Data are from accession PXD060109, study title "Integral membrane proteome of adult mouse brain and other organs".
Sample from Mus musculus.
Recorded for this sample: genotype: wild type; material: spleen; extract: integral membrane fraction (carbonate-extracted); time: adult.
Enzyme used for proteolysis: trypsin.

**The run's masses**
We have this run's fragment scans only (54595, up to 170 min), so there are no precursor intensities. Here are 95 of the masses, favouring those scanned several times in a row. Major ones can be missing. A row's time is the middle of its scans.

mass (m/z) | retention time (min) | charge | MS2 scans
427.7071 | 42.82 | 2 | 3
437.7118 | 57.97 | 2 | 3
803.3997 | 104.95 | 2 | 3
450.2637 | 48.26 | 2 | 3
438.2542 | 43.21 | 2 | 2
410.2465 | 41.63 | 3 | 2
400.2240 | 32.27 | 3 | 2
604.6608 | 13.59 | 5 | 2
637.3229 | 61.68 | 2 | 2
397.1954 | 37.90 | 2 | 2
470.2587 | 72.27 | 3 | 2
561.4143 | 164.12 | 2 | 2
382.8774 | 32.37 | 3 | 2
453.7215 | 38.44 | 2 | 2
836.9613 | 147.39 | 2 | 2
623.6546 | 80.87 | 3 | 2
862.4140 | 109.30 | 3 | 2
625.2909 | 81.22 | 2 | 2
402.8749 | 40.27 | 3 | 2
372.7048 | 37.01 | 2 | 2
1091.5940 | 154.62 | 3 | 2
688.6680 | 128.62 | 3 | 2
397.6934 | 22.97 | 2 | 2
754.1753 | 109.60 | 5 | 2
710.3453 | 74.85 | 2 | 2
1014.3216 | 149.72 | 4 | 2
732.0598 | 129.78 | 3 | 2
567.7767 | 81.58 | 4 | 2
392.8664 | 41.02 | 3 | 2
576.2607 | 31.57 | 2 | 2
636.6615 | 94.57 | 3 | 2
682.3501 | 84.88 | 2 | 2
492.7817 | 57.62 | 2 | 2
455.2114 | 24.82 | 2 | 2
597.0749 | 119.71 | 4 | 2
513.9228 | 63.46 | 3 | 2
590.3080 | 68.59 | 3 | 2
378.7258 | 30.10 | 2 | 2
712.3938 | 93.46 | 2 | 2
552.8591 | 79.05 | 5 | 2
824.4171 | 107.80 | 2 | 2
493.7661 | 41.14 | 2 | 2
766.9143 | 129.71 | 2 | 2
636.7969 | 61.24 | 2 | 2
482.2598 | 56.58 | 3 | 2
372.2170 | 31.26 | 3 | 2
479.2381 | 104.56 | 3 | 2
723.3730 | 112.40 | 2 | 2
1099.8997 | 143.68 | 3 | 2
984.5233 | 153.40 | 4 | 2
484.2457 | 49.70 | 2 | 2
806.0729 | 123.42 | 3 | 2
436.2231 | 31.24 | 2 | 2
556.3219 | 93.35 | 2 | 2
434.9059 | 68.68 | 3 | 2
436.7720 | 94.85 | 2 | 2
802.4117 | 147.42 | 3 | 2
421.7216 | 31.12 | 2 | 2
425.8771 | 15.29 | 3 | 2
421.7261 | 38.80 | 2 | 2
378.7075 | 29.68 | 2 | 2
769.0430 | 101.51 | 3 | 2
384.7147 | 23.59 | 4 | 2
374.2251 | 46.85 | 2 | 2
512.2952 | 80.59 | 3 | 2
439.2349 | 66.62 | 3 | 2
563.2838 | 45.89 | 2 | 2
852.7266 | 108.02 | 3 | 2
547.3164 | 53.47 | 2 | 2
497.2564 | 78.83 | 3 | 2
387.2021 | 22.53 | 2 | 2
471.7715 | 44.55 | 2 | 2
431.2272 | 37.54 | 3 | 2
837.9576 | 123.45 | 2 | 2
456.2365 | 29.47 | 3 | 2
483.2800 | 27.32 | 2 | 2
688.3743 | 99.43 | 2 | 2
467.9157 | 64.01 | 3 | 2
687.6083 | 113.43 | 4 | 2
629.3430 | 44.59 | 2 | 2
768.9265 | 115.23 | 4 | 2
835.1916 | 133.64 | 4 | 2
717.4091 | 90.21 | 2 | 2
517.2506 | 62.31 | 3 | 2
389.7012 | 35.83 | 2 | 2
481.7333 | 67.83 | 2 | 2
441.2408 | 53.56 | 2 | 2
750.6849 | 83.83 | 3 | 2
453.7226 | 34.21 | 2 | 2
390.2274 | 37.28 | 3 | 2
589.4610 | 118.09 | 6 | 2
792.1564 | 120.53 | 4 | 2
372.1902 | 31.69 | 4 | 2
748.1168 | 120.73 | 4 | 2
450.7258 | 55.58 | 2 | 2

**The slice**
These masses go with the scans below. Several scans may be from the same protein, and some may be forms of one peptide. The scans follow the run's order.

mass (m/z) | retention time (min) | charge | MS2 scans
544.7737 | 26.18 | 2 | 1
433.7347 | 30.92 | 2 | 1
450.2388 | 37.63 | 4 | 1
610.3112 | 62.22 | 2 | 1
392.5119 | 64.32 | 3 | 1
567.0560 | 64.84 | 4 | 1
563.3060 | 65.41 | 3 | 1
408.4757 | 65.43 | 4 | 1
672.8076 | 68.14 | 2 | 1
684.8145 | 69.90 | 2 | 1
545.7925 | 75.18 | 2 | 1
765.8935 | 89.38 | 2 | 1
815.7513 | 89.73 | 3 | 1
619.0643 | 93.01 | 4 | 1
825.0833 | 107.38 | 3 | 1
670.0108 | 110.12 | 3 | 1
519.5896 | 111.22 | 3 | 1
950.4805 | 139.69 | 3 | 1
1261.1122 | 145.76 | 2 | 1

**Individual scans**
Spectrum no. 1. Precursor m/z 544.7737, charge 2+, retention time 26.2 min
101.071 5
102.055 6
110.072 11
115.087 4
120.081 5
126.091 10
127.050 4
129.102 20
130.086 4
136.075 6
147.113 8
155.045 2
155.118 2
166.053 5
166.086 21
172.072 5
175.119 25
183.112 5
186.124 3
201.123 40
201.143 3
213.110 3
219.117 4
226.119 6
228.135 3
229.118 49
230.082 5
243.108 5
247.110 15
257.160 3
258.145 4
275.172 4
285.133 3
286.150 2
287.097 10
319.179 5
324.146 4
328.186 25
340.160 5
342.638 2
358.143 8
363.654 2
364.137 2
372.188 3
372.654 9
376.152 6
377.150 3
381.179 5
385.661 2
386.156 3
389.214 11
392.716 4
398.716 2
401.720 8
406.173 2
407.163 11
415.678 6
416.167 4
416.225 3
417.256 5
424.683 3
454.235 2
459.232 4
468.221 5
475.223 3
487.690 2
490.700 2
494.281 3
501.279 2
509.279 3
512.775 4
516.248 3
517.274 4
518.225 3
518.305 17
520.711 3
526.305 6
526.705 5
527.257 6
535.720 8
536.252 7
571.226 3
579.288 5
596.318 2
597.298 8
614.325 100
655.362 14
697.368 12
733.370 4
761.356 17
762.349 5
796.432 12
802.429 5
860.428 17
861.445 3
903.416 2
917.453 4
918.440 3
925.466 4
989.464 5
Peak identities:
  147.113 y(1) +K
  275.172 y(2) +Q
  389.214 y(3) +N
  517.274 y(4) +Q
  614.325 y(5) +P
  761.356 y(6) +M[+15.9949]
  381.179 y(6)^2
  860.428 y(7) +V
  989.464 y(8) +E
  229.118 b(2) +VE
  328.186 b(3) +V
  475.223 b(4) +M[+15.9949]
  129.102 y(1)-H2O
  130.086 y(1)-NH3
  257.160 y(2)-H2O
  258.145 y(2)-NH3
  372.188 y(3)-NH3
  597.298 y(5)-NH3
  796.432 y(7)-CH4SO
  925.466 y(8)-CH4SO
  201.123 a(2)
  512.775 parent-CH4SO^2
  536.252 parent-NH3^2
  219.117 int. VM[+15.9949]-CO
  226.119 int. PQ
  243.108 int. QN
  247.110 int. VM[+15.9949]
  340.160 int. PQN
  358.143 int. EVM[+15.9949]-H2O
  376.152 int. EVM[+15.9949]
  468.221 int. PQNQ
  101.071 immonium Q
  102.055 immonium E
Peptide call: VEVM[+15.9949]PQNQK, secure
Protein: ATP synthase peripheral stalk subunit d, mitochondrial (Atp5pd, Q9DCX2)

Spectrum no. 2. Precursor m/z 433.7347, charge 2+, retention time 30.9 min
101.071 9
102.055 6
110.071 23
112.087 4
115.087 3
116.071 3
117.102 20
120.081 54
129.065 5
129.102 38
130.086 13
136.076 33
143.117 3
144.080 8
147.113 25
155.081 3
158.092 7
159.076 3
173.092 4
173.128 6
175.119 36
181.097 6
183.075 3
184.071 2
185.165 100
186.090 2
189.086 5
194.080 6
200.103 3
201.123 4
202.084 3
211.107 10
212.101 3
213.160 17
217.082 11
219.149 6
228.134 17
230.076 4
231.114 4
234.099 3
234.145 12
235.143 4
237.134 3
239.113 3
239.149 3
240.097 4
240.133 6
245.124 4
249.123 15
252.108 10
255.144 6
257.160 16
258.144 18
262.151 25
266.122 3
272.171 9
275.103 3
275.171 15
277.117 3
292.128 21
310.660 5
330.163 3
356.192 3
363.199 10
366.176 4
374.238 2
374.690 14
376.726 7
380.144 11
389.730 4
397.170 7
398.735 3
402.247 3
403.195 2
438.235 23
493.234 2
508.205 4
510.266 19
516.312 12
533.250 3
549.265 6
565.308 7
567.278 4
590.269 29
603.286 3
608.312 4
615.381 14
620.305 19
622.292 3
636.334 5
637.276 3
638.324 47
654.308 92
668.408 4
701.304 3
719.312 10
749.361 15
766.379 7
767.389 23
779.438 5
Peak identities:
  147.113 y(1) +K
  275.171 y(2) +Q
  438.235 y(3) +Y
  567.278 y(4) +E
  654.308 y(5) +S
  767.389 y(6) +I
  213.160 b(2) +VI
  129.102 y(1)-H2O
  130.086 y(1)-NH3
  257.160 y(2)-H2O
  258.144 y(2)-NH3
  549.265 y(4)-H2O
  637.276 y(5)-NH3
  185.165 a(2)
  330.163 int. ISE
  380.144 int. SEY
  508.205 int. SEYQ
  101.071 immonium Q
  102.055 immonium E
  136.076 immonium Y
Peptide call: VISEYQK, secure
Protein: N-acetylneuraminate-9-phosphate synthase (Nans, Q99J77)

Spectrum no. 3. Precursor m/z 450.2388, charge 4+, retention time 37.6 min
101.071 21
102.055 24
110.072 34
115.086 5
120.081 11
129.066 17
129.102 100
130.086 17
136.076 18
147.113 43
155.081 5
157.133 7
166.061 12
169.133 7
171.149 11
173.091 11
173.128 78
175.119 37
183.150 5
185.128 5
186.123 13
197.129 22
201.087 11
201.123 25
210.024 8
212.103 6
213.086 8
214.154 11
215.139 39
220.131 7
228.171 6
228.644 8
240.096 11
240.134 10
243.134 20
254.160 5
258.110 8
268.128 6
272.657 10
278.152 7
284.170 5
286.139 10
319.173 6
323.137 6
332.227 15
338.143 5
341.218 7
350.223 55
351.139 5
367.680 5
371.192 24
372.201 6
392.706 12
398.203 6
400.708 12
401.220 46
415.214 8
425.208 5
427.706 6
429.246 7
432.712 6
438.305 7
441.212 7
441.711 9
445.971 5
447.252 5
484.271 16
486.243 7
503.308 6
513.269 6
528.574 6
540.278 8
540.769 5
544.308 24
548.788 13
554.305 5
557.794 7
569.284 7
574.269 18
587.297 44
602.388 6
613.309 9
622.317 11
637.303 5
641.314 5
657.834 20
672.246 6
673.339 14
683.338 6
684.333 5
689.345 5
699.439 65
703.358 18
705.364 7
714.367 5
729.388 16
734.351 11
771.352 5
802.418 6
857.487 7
Peak identities:
  147.113 y(1) +K
  332.227 y(3) +GK
  447.252 y(4) +D
  544.308 y(5) +P
  272.657 y(5)^2
  729.388 y(7) +AN
  857.487 y(8) +K
  429.246 y(8)^2
  557.794 y(10)^2 +EQ
  372.201 y(10)^3
  622.317 y(11)^2 +E
  415.214 y(11)^3
  657.834 y(12)^2 +A
  243.134 b(2) +LE
  371.192 b(3) +Q
  484.271 b(4) +I
  129.102 y(1)-H2O
  130.086 y(1)-NH3
  548.788 y(10)-H2O^2
  613.309 y(11)-H2O^2
  215.139 a(2)
  398.203 int. PDGK
  101.071 immonium Q
  102.055 immonium E
Peptide call: LEQIAEEQKANPDGKK, secure
Protein: RNA-binding protein Raly (Raly, Q64012)

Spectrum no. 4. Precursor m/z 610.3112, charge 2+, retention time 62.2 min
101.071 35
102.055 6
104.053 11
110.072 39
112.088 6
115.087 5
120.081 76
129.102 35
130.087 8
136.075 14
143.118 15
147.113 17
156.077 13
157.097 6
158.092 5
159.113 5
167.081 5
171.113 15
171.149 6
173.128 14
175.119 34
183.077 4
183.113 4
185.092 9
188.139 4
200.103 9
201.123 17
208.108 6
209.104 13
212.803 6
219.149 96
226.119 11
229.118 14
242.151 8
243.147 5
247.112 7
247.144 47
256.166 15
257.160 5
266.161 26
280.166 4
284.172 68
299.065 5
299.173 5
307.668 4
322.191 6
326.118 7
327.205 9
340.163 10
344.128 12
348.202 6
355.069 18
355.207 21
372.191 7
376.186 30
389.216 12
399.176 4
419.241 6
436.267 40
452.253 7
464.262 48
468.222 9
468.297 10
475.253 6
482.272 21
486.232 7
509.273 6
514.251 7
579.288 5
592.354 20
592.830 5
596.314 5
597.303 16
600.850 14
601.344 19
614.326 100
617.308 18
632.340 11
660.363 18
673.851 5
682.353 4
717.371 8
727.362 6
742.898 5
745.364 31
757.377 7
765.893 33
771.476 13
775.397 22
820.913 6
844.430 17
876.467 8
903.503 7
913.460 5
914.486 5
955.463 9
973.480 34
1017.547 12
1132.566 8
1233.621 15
Against scan 1, the neutral mass is about 131.08 Da heavier. Recurring here: scan 1's y(1), y(3) and y(5).
Peak identities:
  147.113 y(1) +K
  389.216 y(3) +NQ
  614.326 y(5) +PQ
  307.668 y(5)^2
  745.364 y(6) +M
  844.430 y(7) +V
  973.480 y(8) +E
  247.144 b(2) +FV
  376.186 b(3) +E
  475.253 b(4) +V
  129.102 y(1)-H2O
  130.087 y(1)-NH3
  257.160 y(2)-H2O
  372.191 y(3)-NH3
  597.303 y(5)-NH3
  955.463 y(8)-H2O
  219.149 a(2)
  340.163 int. PQN
  468.222 int. PQNQ
  101.071 immonium Q
  102.055 immonium E
  104.053 immonium M
  120.081 immonium F
Peptide call: FVEVMPQNQK, secure
Protein: ATP synthase peripheral stalk subunit d, mitochondrial (Atp5pd, Q9DCX2)

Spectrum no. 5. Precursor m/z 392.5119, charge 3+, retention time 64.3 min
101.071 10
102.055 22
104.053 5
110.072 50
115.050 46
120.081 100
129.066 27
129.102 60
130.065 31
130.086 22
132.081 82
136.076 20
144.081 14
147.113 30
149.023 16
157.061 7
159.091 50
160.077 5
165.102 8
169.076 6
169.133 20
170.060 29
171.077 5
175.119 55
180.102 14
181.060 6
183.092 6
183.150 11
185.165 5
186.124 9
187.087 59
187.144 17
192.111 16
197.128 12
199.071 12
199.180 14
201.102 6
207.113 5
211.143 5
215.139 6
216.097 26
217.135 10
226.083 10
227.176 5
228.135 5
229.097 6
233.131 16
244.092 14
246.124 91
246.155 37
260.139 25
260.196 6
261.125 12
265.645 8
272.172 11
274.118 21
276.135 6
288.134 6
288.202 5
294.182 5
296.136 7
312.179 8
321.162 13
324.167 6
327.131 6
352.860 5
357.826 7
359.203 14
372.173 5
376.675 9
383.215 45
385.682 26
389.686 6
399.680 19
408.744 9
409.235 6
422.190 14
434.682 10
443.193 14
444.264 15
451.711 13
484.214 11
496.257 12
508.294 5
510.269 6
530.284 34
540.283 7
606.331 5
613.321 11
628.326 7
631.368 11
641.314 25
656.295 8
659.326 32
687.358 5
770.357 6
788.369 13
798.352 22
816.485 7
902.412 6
Peak identities:
  175.119 y(1) +R
  246.155 y(2) +A
  383.215 y(3) +H
  192.111 y(3)^2
  530.284 y(4) +F
  265.645 y(4)^2
  659.326 y(5) +T[+27.9949]
  788.369 y(6) +E
  902.412 y(7) +N
  451.711 y(7)^2
  274.118 b(2) +SW
  641.314 y(5)-H2O
  321.162 y(5)-H2O^2
  770.357 y(6)-H2O
  385.682 y(6)-H2O^2
  443.193 y(7)-NH3^2
  246.124 a(2)
  102.055 immonium E
  110.072 immonium H
  120.081 immonium F
  159.091 immonium W
Peptide call: SWNET[+27.9949]FHAR, probable
Protein: ATP synthase peripheral stalk subunit d, mitochondrial (Atp5pd, Q9DCX2)

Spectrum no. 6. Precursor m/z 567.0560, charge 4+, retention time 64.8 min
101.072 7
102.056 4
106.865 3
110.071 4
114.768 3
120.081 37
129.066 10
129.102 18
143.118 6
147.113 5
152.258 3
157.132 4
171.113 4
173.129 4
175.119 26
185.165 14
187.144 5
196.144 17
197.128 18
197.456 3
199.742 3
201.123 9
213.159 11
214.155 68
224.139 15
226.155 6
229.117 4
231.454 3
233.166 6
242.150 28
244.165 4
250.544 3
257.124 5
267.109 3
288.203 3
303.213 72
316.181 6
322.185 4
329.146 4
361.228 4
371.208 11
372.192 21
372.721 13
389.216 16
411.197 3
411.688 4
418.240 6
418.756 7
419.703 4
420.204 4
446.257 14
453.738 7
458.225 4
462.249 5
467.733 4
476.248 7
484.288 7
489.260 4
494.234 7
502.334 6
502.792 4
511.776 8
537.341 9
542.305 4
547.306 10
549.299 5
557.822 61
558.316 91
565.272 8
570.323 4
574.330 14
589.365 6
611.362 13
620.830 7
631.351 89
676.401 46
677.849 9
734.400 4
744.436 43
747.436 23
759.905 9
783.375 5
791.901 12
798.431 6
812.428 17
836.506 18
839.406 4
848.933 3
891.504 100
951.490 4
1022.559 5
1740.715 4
Peak identities:
  147.113 y(1) +K
  244.165 y(2) +P
  611.362 y(5) +PNR
  836.506 y(7) +PK
  418.756 y(7)^2
  1022.559 y(9) +GE
  547.306 y(10)^2 +A
  620.830 y(11)^2 +M[+15.9949]
  677.849 y(12)^2 +N
  734.400 y(13)^2 +I
  791.901 y(14)^2 +D
  213.159 b(2) +VL
  570.323 b(6)
  798.431 b(8) +LD
  129.102 y(1)-H2O
  226.155 y(2)-H2O
  502.792 y(9)-H2O^2
  759.905 y(14)-CH4SO^2
  783.375 y(14)-NH3^2
  185.165 a(2)
  101.072 immonium Q
  102.056 immonium E
Peptide call: VLAGQTLDINM[+15.9949]AGEPKPNRPK, probable
Protein: RNA-binding protein Raly (Raly, Q64012)
Probable co-eluting peptide: QIFLGGVDKR (2+), giving y(1) 175.119, b(2) 242.150, y(2) 303.213, b(3) 389.216, y(3) 418.240, y(5) 574.330, y(6) 631.351, y(7) 744.436, y(8) 891.504

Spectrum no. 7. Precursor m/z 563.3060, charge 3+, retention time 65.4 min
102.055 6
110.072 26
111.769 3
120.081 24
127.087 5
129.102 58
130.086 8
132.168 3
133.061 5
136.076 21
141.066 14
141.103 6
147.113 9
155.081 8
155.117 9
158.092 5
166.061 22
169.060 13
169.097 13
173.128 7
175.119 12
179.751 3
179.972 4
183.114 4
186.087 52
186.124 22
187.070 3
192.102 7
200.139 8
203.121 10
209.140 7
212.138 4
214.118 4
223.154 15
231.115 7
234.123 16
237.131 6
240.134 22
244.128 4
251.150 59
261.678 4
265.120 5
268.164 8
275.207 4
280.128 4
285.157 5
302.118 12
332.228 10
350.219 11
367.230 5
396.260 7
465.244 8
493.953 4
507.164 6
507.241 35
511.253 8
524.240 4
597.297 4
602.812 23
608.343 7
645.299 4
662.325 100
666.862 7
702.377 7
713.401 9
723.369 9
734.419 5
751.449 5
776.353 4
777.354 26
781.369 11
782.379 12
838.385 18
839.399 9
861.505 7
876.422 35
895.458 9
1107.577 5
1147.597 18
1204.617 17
Peak identities:
  147.113 y(1) +K
  332.228 y(2) +K[+57.0215]
  608.343 y(4) +FE
  723.369 y(5) +D
  838.385 y(6) +D
  1107.577 y(9) +GLV
  1204.617 y(10) +P
  602.812 y(10)^2
  666.862 y(11)^2 +K
  702.377 y(12)^2 +A
  186.087 b(2) +AN
  285.157 b(3) +V
  751.449 b(8)
  129.102 y(1)-H2O
  130.086 y(1)-NH3
  169.060 b(2)-NH3
  734.419 b(8)-NH3
  158.092 a(2)
  268.164 int. PGL
  396.260 int. VAKP
  102.055 immonium E
  120.081 immonium F
Peptide call: ANVAKPGLVDDFEK[+57.0215]K, favoured; or ANVAKPGLVDDFE[+57.0215]KK, outside chance
Protein: ATP synthase peripheral stalk subunit d, mitochondrial (Atp5pd, Q9DCX2), if the peptide is right

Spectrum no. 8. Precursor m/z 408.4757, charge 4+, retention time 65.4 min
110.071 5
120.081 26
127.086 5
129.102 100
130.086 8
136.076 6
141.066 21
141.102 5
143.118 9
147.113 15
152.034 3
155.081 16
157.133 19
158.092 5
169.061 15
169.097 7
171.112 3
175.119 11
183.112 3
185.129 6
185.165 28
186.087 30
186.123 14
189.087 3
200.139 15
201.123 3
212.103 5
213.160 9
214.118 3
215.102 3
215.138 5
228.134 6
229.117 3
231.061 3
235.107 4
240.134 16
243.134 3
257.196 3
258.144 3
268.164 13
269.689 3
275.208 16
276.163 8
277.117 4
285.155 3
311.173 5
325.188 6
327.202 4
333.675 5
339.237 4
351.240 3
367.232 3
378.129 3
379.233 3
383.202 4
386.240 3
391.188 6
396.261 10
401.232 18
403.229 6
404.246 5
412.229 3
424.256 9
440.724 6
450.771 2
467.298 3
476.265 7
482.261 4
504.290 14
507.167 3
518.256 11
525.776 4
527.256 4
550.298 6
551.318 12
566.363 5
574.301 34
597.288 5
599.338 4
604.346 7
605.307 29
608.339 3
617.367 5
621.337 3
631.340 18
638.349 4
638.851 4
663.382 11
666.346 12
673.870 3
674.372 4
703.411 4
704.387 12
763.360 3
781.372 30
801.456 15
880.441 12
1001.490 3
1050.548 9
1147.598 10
Peak identities:
  147.113 y(1) +K
  275.208 y(2) +K
  404.246 y(3) +E
  551.318 y(4) +F
  276.163 y(4)^2
  666.346 y(5) +D
  333.675 y(5)^2
  781.372 y(6) +D
  391.188 y(6)^2
  880.441 y(7) +V
  440.724 y(7)^2
  1050.548 y(9) +GL
  525.776 y(9)^2
  1147.598 y(10) +P
  574.301 y(10)^2
  383.202 y(10)^3
  638.349 y(11)^2 +K
  673.870 y(12)^2 +A
  186.087 b(2) +AN
  285.155 b(3) +V
  129.102 y(1)-H2O
  130.086 y(1)-NH3
  257.196 y(2)-H2O
  386.240 y(3)-H2O
  763.360 y(6)-H2O
  169.061 b(2)-NH3
  621.337 b(7)-NH3
  311.173 b(7)-NH3^2
  158.092 a(2)
  268.164 int. PGL
  367.232 int. PGLV
  378.129 int. DDF
  396.261 int. VAKP
  482.261 int. PGLVD
  597.288 int. PGLVDD
  120.081 immonium F
  638.851 y(11)^2 isotope
  674.372 y(12)^2 isotope
Peptide call: ANVAKPGLVDDFEKK, secure
Protein: ATP synthase peripheral stalk subunit d, mitochondrial (Atp5pd, Q9DCX2)

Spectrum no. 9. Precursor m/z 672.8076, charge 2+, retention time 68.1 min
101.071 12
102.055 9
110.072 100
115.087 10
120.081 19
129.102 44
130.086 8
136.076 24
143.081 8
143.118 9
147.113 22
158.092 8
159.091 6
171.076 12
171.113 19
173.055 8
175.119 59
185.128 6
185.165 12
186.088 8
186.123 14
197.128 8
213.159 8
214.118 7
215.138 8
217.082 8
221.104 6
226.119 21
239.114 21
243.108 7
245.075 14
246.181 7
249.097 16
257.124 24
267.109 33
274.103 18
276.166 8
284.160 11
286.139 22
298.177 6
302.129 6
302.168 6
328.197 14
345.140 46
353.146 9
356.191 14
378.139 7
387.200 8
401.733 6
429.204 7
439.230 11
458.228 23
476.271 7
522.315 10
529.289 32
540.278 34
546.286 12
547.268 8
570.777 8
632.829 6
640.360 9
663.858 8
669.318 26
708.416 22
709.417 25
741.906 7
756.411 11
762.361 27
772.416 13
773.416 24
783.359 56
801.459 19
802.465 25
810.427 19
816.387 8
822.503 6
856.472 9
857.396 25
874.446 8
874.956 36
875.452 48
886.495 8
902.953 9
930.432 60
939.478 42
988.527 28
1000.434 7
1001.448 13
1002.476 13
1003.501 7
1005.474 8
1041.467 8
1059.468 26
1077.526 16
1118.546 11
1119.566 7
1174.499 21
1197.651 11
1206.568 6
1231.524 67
Peak identities:
  175.119 y(1) +R
  276.166 y(2) +T
  439.230 y(3) +Y
  540.278 y(4) +T
  669.318 y(5) +E
  783.359 y(6) +N
  930.432 y(7) +F
  1059.468 y(8) +E
  1174.499 y(9) +D
  1231.524 y(10) +G
  171.113 b(2) +IG
  286.139 b(3) +D
  158.092 y(1)-NH3
  1041.467 y(8)-H2O
  143.118 a(2)
  345.140 int. NET
  102.055 immonium E
  120.081 immonium F
  136.076 immonium Y
Peptide call: IGDEFNETYTR, secure
Protein: Bcl-2-like protein 11 (Bcl2l11, O54918)
Probable co-eluting peptide: AANVLLSEQGDVK (2+), giving b(2) 143.081, y(1) 147.113, y(2) 246.181, b(3) 257.124, b(4) 356.191, y(5) 546.286, y(7) 762.361, y(8) 875.452, y(9) 988.527

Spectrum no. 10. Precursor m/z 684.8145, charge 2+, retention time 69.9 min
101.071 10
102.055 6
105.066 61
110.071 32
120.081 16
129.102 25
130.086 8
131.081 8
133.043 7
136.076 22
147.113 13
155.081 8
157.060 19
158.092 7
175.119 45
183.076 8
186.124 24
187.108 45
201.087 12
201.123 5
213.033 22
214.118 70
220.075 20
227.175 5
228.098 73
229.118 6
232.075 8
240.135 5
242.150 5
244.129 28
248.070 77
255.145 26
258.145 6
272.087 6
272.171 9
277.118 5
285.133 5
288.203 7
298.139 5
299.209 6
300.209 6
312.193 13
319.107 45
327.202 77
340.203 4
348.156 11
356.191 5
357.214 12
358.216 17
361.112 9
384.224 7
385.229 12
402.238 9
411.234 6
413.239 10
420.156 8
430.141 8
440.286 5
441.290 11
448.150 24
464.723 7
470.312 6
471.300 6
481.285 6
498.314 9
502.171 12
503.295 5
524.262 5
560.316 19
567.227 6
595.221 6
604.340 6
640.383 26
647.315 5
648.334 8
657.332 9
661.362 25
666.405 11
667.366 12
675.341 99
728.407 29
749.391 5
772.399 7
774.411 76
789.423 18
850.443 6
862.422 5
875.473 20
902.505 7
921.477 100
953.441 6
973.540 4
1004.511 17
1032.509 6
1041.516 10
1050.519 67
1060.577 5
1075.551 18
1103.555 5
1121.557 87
Peak identities:
  175.119 y(1) +R
  288.203 y(2) +L
  503.295 y(4) +SQ
  560.316 y(5) +G
  675.341 y(6) +S[+27.9949]
  774.411 y(7) +V
  921.477 y(8) +F
  1050.519 y(9) +E
  1121.557 y(10) +A
  248.070 b(2) +SC[+57.0215]
  319.107 b(3) +A
  448.150 b(4) +E
  595.221 b(5) +F
  158.092 y(1)-NH3
  657.332 y(6)-H2O
  1032.509 y(9)-H2O
  1103.555 y(10)-H2O
  430.141 b(4)-H2O
  220.075 a(2)
  420.156 a(4)
  348.156 int. AEF
  101.071 immonium Q
  102.055 immonium E
  120.081 immonium F
  133.043 immonium C(cam)
Peptide call: SC[+57.0215]AEFVS[+27.9949]GSQLR, probable
Protein: ATP synthase peripheral stalk subunit d, mitochondrial (Atp5pd, Q9DCX2)

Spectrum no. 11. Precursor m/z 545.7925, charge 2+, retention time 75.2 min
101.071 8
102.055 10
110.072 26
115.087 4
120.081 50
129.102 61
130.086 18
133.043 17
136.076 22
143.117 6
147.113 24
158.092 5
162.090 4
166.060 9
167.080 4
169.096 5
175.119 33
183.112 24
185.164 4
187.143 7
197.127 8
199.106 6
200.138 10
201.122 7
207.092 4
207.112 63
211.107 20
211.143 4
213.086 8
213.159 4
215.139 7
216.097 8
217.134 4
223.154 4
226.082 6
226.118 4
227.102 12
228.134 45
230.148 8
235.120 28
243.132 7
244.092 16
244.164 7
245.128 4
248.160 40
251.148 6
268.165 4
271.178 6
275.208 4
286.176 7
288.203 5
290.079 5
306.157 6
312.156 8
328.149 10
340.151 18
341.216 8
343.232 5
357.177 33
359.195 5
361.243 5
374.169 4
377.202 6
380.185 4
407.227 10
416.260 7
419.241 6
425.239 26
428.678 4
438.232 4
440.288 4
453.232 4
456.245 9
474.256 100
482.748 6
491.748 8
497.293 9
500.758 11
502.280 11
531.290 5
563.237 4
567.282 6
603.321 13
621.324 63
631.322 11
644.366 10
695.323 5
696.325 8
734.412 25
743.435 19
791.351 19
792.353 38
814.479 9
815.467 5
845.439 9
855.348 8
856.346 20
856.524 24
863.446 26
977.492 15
Peak identities:
  147.113 y(1) +K
  248.160 y(2) +T
  377.202 y(3) +E
  474.256 y(4) +P
  621.324 y(5) +F
  734.412 y(6) +I
  863.446 y(7) +E
  977.492 y(8) +N
  228.134 b(2) +LN
  357.177 b(3) +E
  129.102 y(1)-H2O
  130.086 y(1)-NH3
  230.148 y(2)-H2O
  359.195 y(3)-H2O
  456.245 y(4)-H2O
  845.439 y(7)-H2O
  211.107 b(2)-NH3
  340.151 b(3)-NH3
  453.232 b(4)-NH3
  200.138 a(2)
  328.149 int. PET
  374.169 int. FPE
  102.055 immonium E
  120.081 immonium F
Peptide call: LNEIFPETK, secure
Protein: ATP synthase peripheral stalk subunit d, mitochondrial (Atp5pd, Q9DCX2)

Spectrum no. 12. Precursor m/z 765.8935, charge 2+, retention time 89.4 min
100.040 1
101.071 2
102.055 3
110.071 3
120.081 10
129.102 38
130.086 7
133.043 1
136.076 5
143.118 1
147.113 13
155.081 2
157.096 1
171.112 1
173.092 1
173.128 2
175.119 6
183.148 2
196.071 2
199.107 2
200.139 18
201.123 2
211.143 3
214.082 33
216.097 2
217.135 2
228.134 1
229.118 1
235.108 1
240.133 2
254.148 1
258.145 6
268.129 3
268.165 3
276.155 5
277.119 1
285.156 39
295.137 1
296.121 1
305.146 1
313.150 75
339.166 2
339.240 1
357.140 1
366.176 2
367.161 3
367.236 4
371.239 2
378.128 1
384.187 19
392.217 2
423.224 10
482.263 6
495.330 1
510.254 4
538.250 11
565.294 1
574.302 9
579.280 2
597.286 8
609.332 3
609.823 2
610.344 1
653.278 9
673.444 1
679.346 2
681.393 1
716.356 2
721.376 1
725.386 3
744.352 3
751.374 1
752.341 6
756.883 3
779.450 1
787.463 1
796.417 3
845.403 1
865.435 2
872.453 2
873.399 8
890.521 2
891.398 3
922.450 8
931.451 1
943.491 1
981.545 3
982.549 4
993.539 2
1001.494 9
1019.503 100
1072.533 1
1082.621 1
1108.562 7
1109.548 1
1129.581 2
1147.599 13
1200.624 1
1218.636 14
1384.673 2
Peak identities:
  147.113 y(1) +K
  276.155 y(2) +E
  423.224 y(3) +F
  538.250 y(4) +D
  653.278 y(5) +D
  752.341 y(6) +V
  865.435 y(7) +L
  922.450 y(8) +G
  1019.503 y(9) +P
  510.254 y(9)^2
  1147.599 y(10) +K
  574.302 y(10)^2
  1218.636 y(11) +A
  609.823 y(11)^2
  100.040 b(1) +[+27.9949]-A
  214.082 b(2) +N
  313.150 b(3) +V
  384.187 b(4) +A
  609.332 b(6) +KP
  993.539 b(10)
  1108.562 b(11) +D
  1384.673 b(13) +FE
  129.102 y(1)-H2O
  130.086 y(1)-NH3
  258.145 y(2)-H2O
  1001.494 y(9)-H2O
  1129.581 y(10)-H2O
  565.294 y(10)-H2O^2
  1200.624 y(11)-H2O
  196.071 b(2)-H2O
  295.137 b(3)-H2O
  296.121 b(3)-NH3
  366.176 b(4)-H2O
  367.161 b(4)-NH3
  285.156 a(3)
  756.883 parent-H2O^2
  143.118 int. VA-CO
  155.081 int. PG
  171.112 int. VA
  200.139 int. AK
  268.165 int. PGL
  277.119 int. FE
  367.236 int. PGLV
  378.128 int. DDF
  482.263 int. PGLVD
  597.286 int. PGLVDD
  102.055 immonium E
  120.081 immonium F
Peptide call: [+27.9949]-ANVAKPGLVDDFEK, probable
Protein: ATP synthase peripheral stalk subunit d, mitochondrial (Atp5pd, Q9DCX2)

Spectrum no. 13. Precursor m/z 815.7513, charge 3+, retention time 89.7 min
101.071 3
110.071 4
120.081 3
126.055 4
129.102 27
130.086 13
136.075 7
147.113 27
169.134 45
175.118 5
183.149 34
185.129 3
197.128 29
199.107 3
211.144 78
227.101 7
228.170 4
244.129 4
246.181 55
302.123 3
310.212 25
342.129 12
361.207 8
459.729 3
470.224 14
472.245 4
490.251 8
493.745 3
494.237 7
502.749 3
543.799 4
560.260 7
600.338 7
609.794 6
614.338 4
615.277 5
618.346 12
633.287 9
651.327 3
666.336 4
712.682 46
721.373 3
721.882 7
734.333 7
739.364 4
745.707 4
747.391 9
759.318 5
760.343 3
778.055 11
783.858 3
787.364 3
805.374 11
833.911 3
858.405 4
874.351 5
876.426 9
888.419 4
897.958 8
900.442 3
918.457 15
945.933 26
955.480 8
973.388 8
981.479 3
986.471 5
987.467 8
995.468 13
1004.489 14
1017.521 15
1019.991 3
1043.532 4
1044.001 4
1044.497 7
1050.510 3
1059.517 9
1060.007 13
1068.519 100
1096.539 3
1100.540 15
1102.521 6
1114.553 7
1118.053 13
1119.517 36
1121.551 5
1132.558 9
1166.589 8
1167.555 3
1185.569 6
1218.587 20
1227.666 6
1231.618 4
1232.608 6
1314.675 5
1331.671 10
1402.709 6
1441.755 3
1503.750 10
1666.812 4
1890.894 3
Peak identities:
  147.113 y(1) +K
  246.181 y(2) +V
  361.207 y(3) +D
  490.251 y(4) +E
  618.346 y(5) +K
  747.391 y(6) +E
  876.426 y(7) +E
  1004.489 y(8) +Q
  502.749 y(8)^2
  1119.517 y(9) +D
  560.260 y(9)^2
  1218.587 y(10) +V
  609.794 y(10)^2
  1331.671 y(11) +L
  666.336 y(11)^2
  1402.709 y(12) +A
  1503.750 y(13) +T
  1666.812 y(14) +Y
  833.911 y(14)^2
  897.958 y(15)^2 +K
  955.480 y(16)^2 +D
  1019.991 y(17)^2 +E
  1068.519 y(18)^2 +P
  712.682 y(18)^3
  1118.053 y(19)^2 +V
  745.707 y(19)^3
  1166.589 y(20)^2 +P
  778.055 y(20)^3
  211.144 b(2) +IP
  310.212 b(3) +V
  651.327 b(6) +PED
  1043.532 b(9) +KYT
  1227.666 b(11) +AL
  614.338 b(11)^2
  1441.755 b(13) +VD
  721.373 b(13)^2
  1100.540 b(19)^2
  129.102 y(1)-H2O
  130.086 y(1)-NH3
  228.170 y(2)-H2O
  472.245 y(4)-H2O
  600.338 y(5)-H2O
  986.471 y(8)-H2O
  987.467 y(8)-NH3
  493.745 y(8)-H2O^2
  494.237 y(8)-NH3^2
  1059.517 y(18)-H2O^2
  1060.007 y(18)-NH3^2
  183.149 a(2)
  169.134 int. PV-CO
  185.129 int. AL
  197.128 int. PV
  199.107 int. PE-CO
  227.101 int. PE
  244.129 int. DK
  342.129 int. PED
  470.224 int. PEDK
  633.287 int. PEDKY
  734.333 int. PEDKYT
  101.071 immonium Q
  136.075 immonium Y
Peptide call: IPVPEDKYTALVDQEEKEDVK, secure
Protein: ATP synthase peripheral stalk subunit d, mitochondrial (Atp5pd, Q9DCX2)

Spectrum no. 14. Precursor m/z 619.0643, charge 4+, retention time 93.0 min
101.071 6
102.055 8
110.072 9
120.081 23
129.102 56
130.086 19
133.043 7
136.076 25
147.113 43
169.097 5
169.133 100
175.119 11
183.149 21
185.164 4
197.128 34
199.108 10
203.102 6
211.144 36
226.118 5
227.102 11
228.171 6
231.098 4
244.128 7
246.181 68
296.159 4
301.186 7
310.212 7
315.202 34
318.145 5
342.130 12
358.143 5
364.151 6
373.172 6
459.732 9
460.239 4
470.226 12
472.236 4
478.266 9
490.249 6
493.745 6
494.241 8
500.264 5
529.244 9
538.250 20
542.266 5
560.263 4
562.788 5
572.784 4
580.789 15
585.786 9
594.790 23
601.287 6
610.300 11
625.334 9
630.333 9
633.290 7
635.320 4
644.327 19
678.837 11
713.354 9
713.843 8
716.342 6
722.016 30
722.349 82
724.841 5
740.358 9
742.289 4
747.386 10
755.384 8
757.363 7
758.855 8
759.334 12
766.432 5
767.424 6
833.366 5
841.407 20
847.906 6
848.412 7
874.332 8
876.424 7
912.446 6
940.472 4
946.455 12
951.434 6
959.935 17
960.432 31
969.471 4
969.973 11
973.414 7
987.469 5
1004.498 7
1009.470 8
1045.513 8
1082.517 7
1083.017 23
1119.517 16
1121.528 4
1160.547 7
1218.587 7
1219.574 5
Compared with scan 13, the neutral mass is about 28.00 Da heavier. Shared peaks include that scan's y(2), y(4), y(6), y(7), y(8), y(9), y(9)^2 and y(10). Moved by the same mass, divided by the ion's charge: that scan's y(14)^2 to 847.906, y(16)^2 to 969.471, y(18)^2 to 1082.517, y(18)^3 to 722.016.
Peak identities:
  147.113 y(1) +K
  246.181 y(2) +V
  490.249 y(4) +ED
  747.386 y(6) +EK
  876.424 y(7) +E
  1004.498 y(8) +Q
  1119.517 y(9) +D
  560.263 y(9)^2
  1218.587 y(10) +V
  847.906 y(14)^2
  969.471 y(16)^2 +DK
  1082.517 y(18)^2 +PE
  722.016 y(18)^3
  211.144 b(2) +IP
  310.212 b(3) +V
  129.102 y(1)-H2O
  130.086 y(1)-NH3
  228.171 y(2)-H2O
  472.236 y(4)-H2O
  987.469 y(8)-NH3
  493.745 y(8)-H2O^2
  494.241 y(8)-NH3^2
  601.287 y(10)-NH3^2
  757.363 y(13)-H2O^2
  562.788 b(10)-H2O^2
  183.149 a(2)
  342.130 int. PED
  364.151 int. YT[+27.9949]A
  373.172 int. EDK
  470.226 int. PEDK
  538.250 int. PVPED
  633.290 int. PEDKY
  101.071 immonium Q
  102.055 immonium E
  136.076 immonium Y
  848.412 y(14)^2 isotope
Peptide call: IPVPEDKYT[+27.9949]ALVDQEEKEDVK, favoured; or IPVPEDK[+27.9949]YTALVDQEEKEDVK, outside chance
Protein: ATP synthase peripheral stalk subunit d, mitochondrial (Atp5pd, Q9DCX2)

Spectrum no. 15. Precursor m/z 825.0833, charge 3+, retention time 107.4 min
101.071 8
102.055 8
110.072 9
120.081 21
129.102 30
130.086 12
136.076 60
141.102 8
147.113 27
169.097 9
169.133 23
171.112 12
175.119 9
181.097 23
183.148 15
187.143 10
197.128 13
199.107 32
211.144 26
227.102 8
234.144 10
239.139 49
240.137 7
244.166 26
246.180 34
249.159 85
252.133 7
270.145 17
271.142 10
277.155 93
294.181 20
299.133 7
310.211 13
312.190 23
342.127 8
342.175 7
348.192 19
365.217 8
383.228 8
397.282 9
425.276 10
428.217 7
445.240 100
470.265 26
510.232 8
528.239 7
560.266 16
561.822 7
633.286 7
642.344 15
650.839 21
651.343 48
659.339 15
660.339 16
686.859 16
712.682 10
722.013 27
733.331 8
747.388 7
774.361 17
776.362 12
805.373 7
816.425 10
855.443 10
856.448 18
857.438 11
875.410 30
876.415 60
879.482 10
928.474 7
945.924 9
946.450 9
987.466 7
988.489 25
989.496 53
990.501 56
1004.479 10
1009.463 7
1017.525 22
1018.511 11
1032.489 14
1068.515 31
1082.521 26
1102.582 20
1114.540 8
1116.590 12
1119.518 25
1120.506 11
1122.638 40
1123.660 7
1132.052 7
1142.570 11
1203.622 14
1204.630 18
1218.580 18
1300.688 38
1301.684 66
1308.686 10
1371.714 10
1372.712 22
Peak identities:
  147.113 y(1) +K
  246.180 y(2) +V
  747.388 y(6)
  1004.479 y(8) +QE
  1119.518 y(9) +D
  560.266 y(9)^2
  1218.580 y(10) +V
  1082.521 y(18)^2
  722.013 y(18)^3
  1132.052 y(19)^2 +V
  211.144 b(2) +IP
  310.211 b(3) +V
  651.343 b(6) +PED
  1142.570 b(10)
  1114.540 b(19)^2
  129.102 y(1)-H2O
  130.086 y(1)-NH3
  987.466 y(8)-NH3
  183.148 a(2)
  294.181 int. PVP
  342.127 int. PED
  633.286 int. PEDKY
  101.071 immonium Q
  102.055 immonium E
  136.076 immonium Y
Peptide call: IPVPEDKYT[+27.9949]ALVDQEEKEDVK, uncertain; or IPVPEDK[+27.9949]YTALVDQEEKEDVK, uncertain
Protein: ATP synthase peripheral stalk subunit d, mitochondrial (Atp5pd, Q9DCX2)

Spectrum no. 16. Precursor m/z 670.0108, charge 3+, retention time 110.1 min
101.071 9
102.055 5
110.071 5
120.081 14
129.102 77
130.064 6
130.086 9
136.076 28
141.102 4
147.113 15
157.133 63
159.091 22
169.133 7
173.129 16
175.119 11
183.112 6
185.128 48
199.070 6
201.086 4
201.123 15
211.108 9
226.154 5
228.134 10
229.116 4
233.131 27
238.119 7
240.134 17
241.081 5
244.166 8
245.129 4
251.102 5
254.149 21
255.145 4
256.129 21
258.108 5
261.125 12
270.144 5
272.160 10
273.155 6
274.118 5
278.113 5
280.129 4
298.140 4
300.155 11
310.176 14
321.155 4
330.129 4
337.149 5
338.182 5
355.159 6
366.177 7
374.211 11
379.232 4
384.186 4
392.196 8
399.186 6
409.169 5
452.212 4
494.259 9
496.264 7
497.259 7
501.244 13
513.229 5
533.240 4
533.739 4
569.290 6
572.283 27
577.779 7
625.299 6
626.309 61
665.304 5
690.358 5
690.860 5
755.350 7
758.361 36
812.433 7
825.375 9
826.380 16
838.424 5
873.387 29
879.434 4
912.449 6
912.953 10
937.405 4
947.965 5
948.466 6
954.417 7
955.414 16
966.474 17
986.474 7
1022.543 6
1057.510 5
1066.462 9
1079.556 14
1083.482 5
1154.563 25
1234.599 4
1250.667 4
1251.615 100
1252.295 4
Peak identities:
  175.119 y(1) +R
  338.182 y(2) +Y
  501.244 y(3) +Y
  572.283 y(4) +A
  758.361 y(5) +W
  873.387 y(6) +D
  986.474 y(7) +I
  1057.510 y(8) +A
  1154.563 y(9) +P
  577.779 y(9)^2
  1251.615 y(10) +P
  626.309 y(10)^2
  690.358 y(11)^2 +K
  912.449 y(15)^2
  947.965 y(16)^2 +A
  185.128 b(2) +LA
  272.160 b(3) +S
  1022.543 b(10)
  1250.667 b(12) +ID
  321.155 y(2)-NH3
  1234.599 y(10)-NH3
  254.149 b(3)-H2O
  157.133 a(2)
  244.166 a(3)
  173.129 int. SL-CO
  183.112 int. SL-H2O
  201.123 int. SL
  211.108 int. LS[+27.9949]-H2O
  226.154 int. KP
  229.116 int. LS[+27.9949]
  300.155 int. AID
  379.232 int. PPAI
  494.259 int. PPAID
  102.055 immonium E
  136.076 immonium Y
  159.091 immonium W
  690.860 y(11)^2 isotope
  912.953 y(15)^2 isotope
  948.466 y(16)^2 isotope
Peptide call: LASLS[+27.9949]EKPPAIDWAYYR, favoured
Protein: ATP synthase peripheral stalk subunit d, mitochondrial (Atp5pd, Q9DCX2), if the peptide is right

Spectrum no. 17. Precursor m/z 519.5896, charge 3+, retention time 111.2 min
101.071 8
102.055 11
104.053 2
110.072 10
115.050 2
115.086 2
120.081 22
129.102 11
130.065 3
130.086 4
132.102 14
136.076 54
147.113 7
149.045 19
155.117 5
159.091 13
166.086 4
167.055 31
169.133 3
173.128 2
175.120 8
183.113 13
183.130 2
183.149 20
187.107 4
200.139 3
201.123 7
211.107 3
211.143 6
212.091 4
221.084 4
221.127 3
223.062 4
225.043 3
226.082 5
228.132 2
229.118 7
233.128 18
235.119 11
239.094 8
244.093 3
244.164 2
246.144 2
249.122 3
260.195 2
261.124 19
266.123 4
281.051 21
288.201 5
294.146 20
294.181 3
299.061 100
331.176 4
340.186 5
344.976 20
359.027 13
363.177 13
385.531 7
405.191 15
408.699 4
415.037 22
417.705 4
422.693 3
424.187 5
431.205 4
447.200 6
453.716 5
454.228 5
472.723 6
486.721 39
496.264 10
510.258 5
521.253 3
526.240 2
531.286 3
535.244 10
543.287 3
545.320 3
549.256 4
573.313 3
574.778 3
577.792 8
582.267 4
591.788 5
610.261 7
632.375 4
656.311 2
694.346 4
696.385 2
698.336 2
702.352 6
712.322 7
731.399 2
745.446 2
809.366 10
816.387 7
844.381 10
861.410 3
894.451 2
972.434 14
Peak identities:
  132.102 y(1) +L
  246.144 y(2) +N
  261.124 b(2) +YP
  424.187 b(3) +Y
  610.261 b(4) +W
  844.381 b(6) +PH
  422.693 b(6)^2
  972.434 b(7) +Q
  486.721 b(7)^2
  535.244 b(8)^2 +P
  591.788 b(9)^2 +I
  656.311 b(10)^2 +E
  228.132 y(2)-H2O
  229.118 y(2)-NH3
  526.240 b(8)-H2O^2
  233.128 a(2)
  582.267 a(4)
  816.387 a(6)
  340.186 int. PIE
  363.177 int. PHQ
  447.200 int. PYW
  454.228 int. PIEN
  549.256 int. WPHQ
  573.313 int. PHQPI
  702.352 int. PHQPIE
  101.071 immonium Q
  102.055 immonium E
  110.072 immonium H
  136.076 immonium Y
  159.091 immonium W
Peptide call: YPYWPHQPIENL, secure
Protein: ATP synthase peripheral stalk subunit d, mitochondrial (Atp5pd, Q9DCX2)

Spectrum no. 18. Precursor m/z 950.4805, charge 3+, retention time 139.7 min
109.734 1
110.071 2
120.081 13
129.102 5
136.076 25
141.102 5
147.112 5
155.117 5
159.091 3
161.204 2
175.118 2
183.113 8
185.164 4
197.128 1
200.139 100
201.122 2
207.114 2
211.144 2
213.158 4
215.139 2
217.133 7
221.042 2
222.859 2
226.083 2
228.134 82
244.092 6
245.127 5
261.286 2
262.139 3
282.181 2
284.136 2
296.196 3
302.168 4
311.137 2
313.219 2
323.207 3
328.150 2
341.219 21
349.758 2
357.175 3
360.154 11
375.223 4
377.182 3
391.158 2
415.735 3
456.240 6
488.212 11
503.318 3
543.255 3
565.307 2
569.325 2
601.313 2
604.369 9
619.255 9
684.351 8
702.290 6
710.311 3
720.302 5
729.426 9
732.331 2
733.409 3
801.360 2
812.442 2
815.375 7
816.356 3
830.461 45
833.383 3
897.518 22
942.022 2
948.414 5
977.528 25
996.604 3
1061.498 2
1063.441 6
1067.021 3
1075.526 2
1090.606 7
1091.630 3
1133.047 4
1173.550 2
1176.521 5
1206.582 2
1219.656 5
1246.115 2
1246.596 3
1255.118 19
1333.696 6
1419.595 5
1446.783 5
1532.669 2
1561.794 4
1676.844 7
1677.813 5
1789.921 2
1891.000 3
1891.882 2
Peak identities:
  147.112 y(1) +K
  262.139 y(2) +D
  375.223 y(3) +L
  503.318 y(4) +K
  604.369 y(5) +T
  733.409 y(6) +E
  830.461 y(7) +P
  415.735 y(7)^2
  977.528 y(8) +F
  1090.606 y(9) +I
  1219.656 y(10) +E
  1333.696 y(11) +N
  1446.783 y(12) +L
  1561.794 y(13) +D
  1676.844 y(14) +D
  1789.921 y(15) +I
  1075.526 y(18)^2 +QMT
  1133.047 y(19)^2 +D
  1206.582 y(20)^2 +F
  1255.118 y(21)^2 +P
  228.134 b(2) +NI
  341.219 b(3) +I
  129.102 y(1)-H2O
  812.442 y(7)-H2O
  1067.021 y(18)-NH3^2
  1246.115 y(21)-H2O^2
  1246.596 y(21)-NH3^2
  323.207 b(3)-H2O
  200.139 a(2)
  313.219 a(3)
  197.128 int. TI-H2O
  211.144 int. IP
  215.139 int. TI
  217.133 int. PF-CO
  244.092 int. DQ
  245.127 int. PF
  328.150 int. PET
  357.175 int. LNE
  360.154 int. PFD
  391.158 int. FDQ
  488.212 int. PFDQ
  569.325 int. PETKL
  619.255 int. PFDQM
  684.351 int. PETKLD
  720.302 int. PFDQMT
  120.081 immonium F
Peptide call: NIIPFDQMTIDDLNEIFPETKLDK, secure
Protein: ATP synthase peripheral stalk subunit d, mitochondrial (Atp5pd, Q9DCX2)

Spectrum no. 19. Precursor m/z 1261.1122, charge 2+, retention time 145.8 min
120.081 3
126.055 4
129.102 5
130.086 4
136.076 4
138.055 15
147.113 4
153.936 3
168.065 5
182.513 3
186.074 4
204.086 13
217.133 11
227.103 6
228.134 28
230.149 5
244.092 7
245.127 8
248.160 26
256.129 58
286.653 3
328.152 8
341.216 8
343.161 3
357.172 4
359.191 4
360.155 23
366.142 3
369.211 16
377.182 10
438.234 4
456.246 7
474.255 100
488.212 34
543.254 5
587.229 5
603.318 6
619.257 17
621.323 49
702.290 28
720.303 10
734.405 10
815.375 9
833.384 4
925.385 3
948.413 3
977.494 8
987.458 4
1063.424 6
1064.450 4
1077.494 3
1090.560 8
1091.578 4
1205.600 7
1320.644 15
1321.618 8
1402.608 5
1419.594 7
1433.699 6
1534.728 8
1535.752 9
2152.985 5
Compared with scan 11, the neutral mass is about 1430.64 Da heavier. Recurring here: that scan's y(1), y(2), y(4), y(5), y(6) and y(8).
Peak identities:
  147.113 y(1) +K
  248.160 y(2) +T
  474.255 y(4) +PE
  621.323 y(5) +F
  734.405 y(6) +I
  977.494 y(8) +NE
  1205.600 y(10) +DL
  1320.644 y(11) +D
  1433.699 y(12) +I
  2152.985 y(18)
  256.129 b(2) +[+27.9949]-NI
  369.211 b(3) +I
  987.458 b(8)
  129.102 y(1)-H2O
  130.086 y(1)-NH3
  230.149 y(2)-H2O
  359.191 y(3)-H2O
  456.246 y(4)-H2O
  228.134 a(2)
  341.216 a(3)
  217.133 int. PF-CO
  227.103 int. PE
  244.092 int. DQ
  245.127 int. PF
  328.152 int. PET
  343.161 int. DLN
  360.155 int. PFD
  488.212 int. PFDQ
  619.257 int. PFDQM
  720.303 int. PFDQMT
  120.081 immonium F
Peptide call: [+27.9949]-NIIPFDQMTIDDLNEIFPETK, probable
Protein: ATP synthase peripheral stalk subunit d, mitochondrial (Atp5pd, Q9DCX2)

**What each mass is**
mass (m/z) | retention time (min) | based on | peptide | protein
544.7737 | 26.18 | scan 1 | VEVM[+15.9949]PQNQK | Atp5pd
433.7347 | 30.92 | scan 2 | VISEYQK | Nans
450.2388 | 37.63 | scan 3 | LEQIAEEQKANPDGKK | Raly
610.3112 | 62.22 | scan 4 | FVEVMPQNQK | Atp5pd
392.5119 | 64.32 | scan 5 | SWNET[+27.9949]FHAR | Atp5pd
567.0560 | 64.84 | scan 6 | VLAGQTLDINM[+15.9949]AGEPKPNRPK | Raly
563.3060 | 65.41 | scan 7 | ANVAKPGLVDDFEK[+57.0215]K (uncertain) | Atp5pd, if the peptide is right
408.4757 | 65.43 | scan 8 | ANVAKPGLVDDFEKK | Atp5pd
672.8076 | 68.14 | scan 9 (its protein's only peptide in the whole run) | IGDEFNETYTR | Bcl2l11 (rests on one peptide)
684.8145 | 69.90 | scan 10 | SC[+57.0215]AEFVS[+27.9949]GSQLR | Atp5pd
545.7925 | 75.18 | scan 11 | LNEIFPETK | Atp5pd
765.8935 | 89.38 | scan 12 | [+27.9949]-ANVAKPGLVDDFEK | Atp5pd
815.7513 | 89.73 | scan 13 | IPVPEDKYTALVDQEEKEDVK | Atp5pd
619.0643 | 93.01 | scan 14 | IPVPEDKYT[+27.9949]ALVDQEEKEDVK (site uncertain) | Atp5pd
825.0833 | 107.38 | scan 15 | IPVPEDKYT[+27.9949]ALVDQEEKEDVK (site uncertain) | Atp5pd
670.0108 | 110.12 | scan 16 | LASLS[+27.9949]EKPPAIDWAYYR (uncertain) | Atp5pd, if the peptide is right
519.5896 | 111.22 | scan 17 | YPYWPHQPIENL | Atp5pd
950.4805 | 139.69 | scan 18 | NIIPFDQMTIDDLNEIFPETKLDK | Atp5pd
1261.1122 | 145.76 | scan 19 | [+27.9949]-NIIPFDQMTIDDLNEIFPETK | Atp5pd

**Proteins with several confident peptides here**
- Scans 1, 4, 5, 8, 10, 11, 12, 13, 14, 15, 17, 18 and 19: 11 peptides of ATP synthase peripheral stalk subunit d, mitochondrial (Atp5pd, Q9DCX2). These scans cover residues 16-25, 33-41, 59-73, 79-111, 124-147 and 150-161 of its 161 residues. Scans 7 and 16 may belong here too.
- Scans 3 and 6: 2 peptides of RNA-binding protein Raly (Raly, Q64012). These scans cover residues 79-99 and 208-223 of its 312 residues.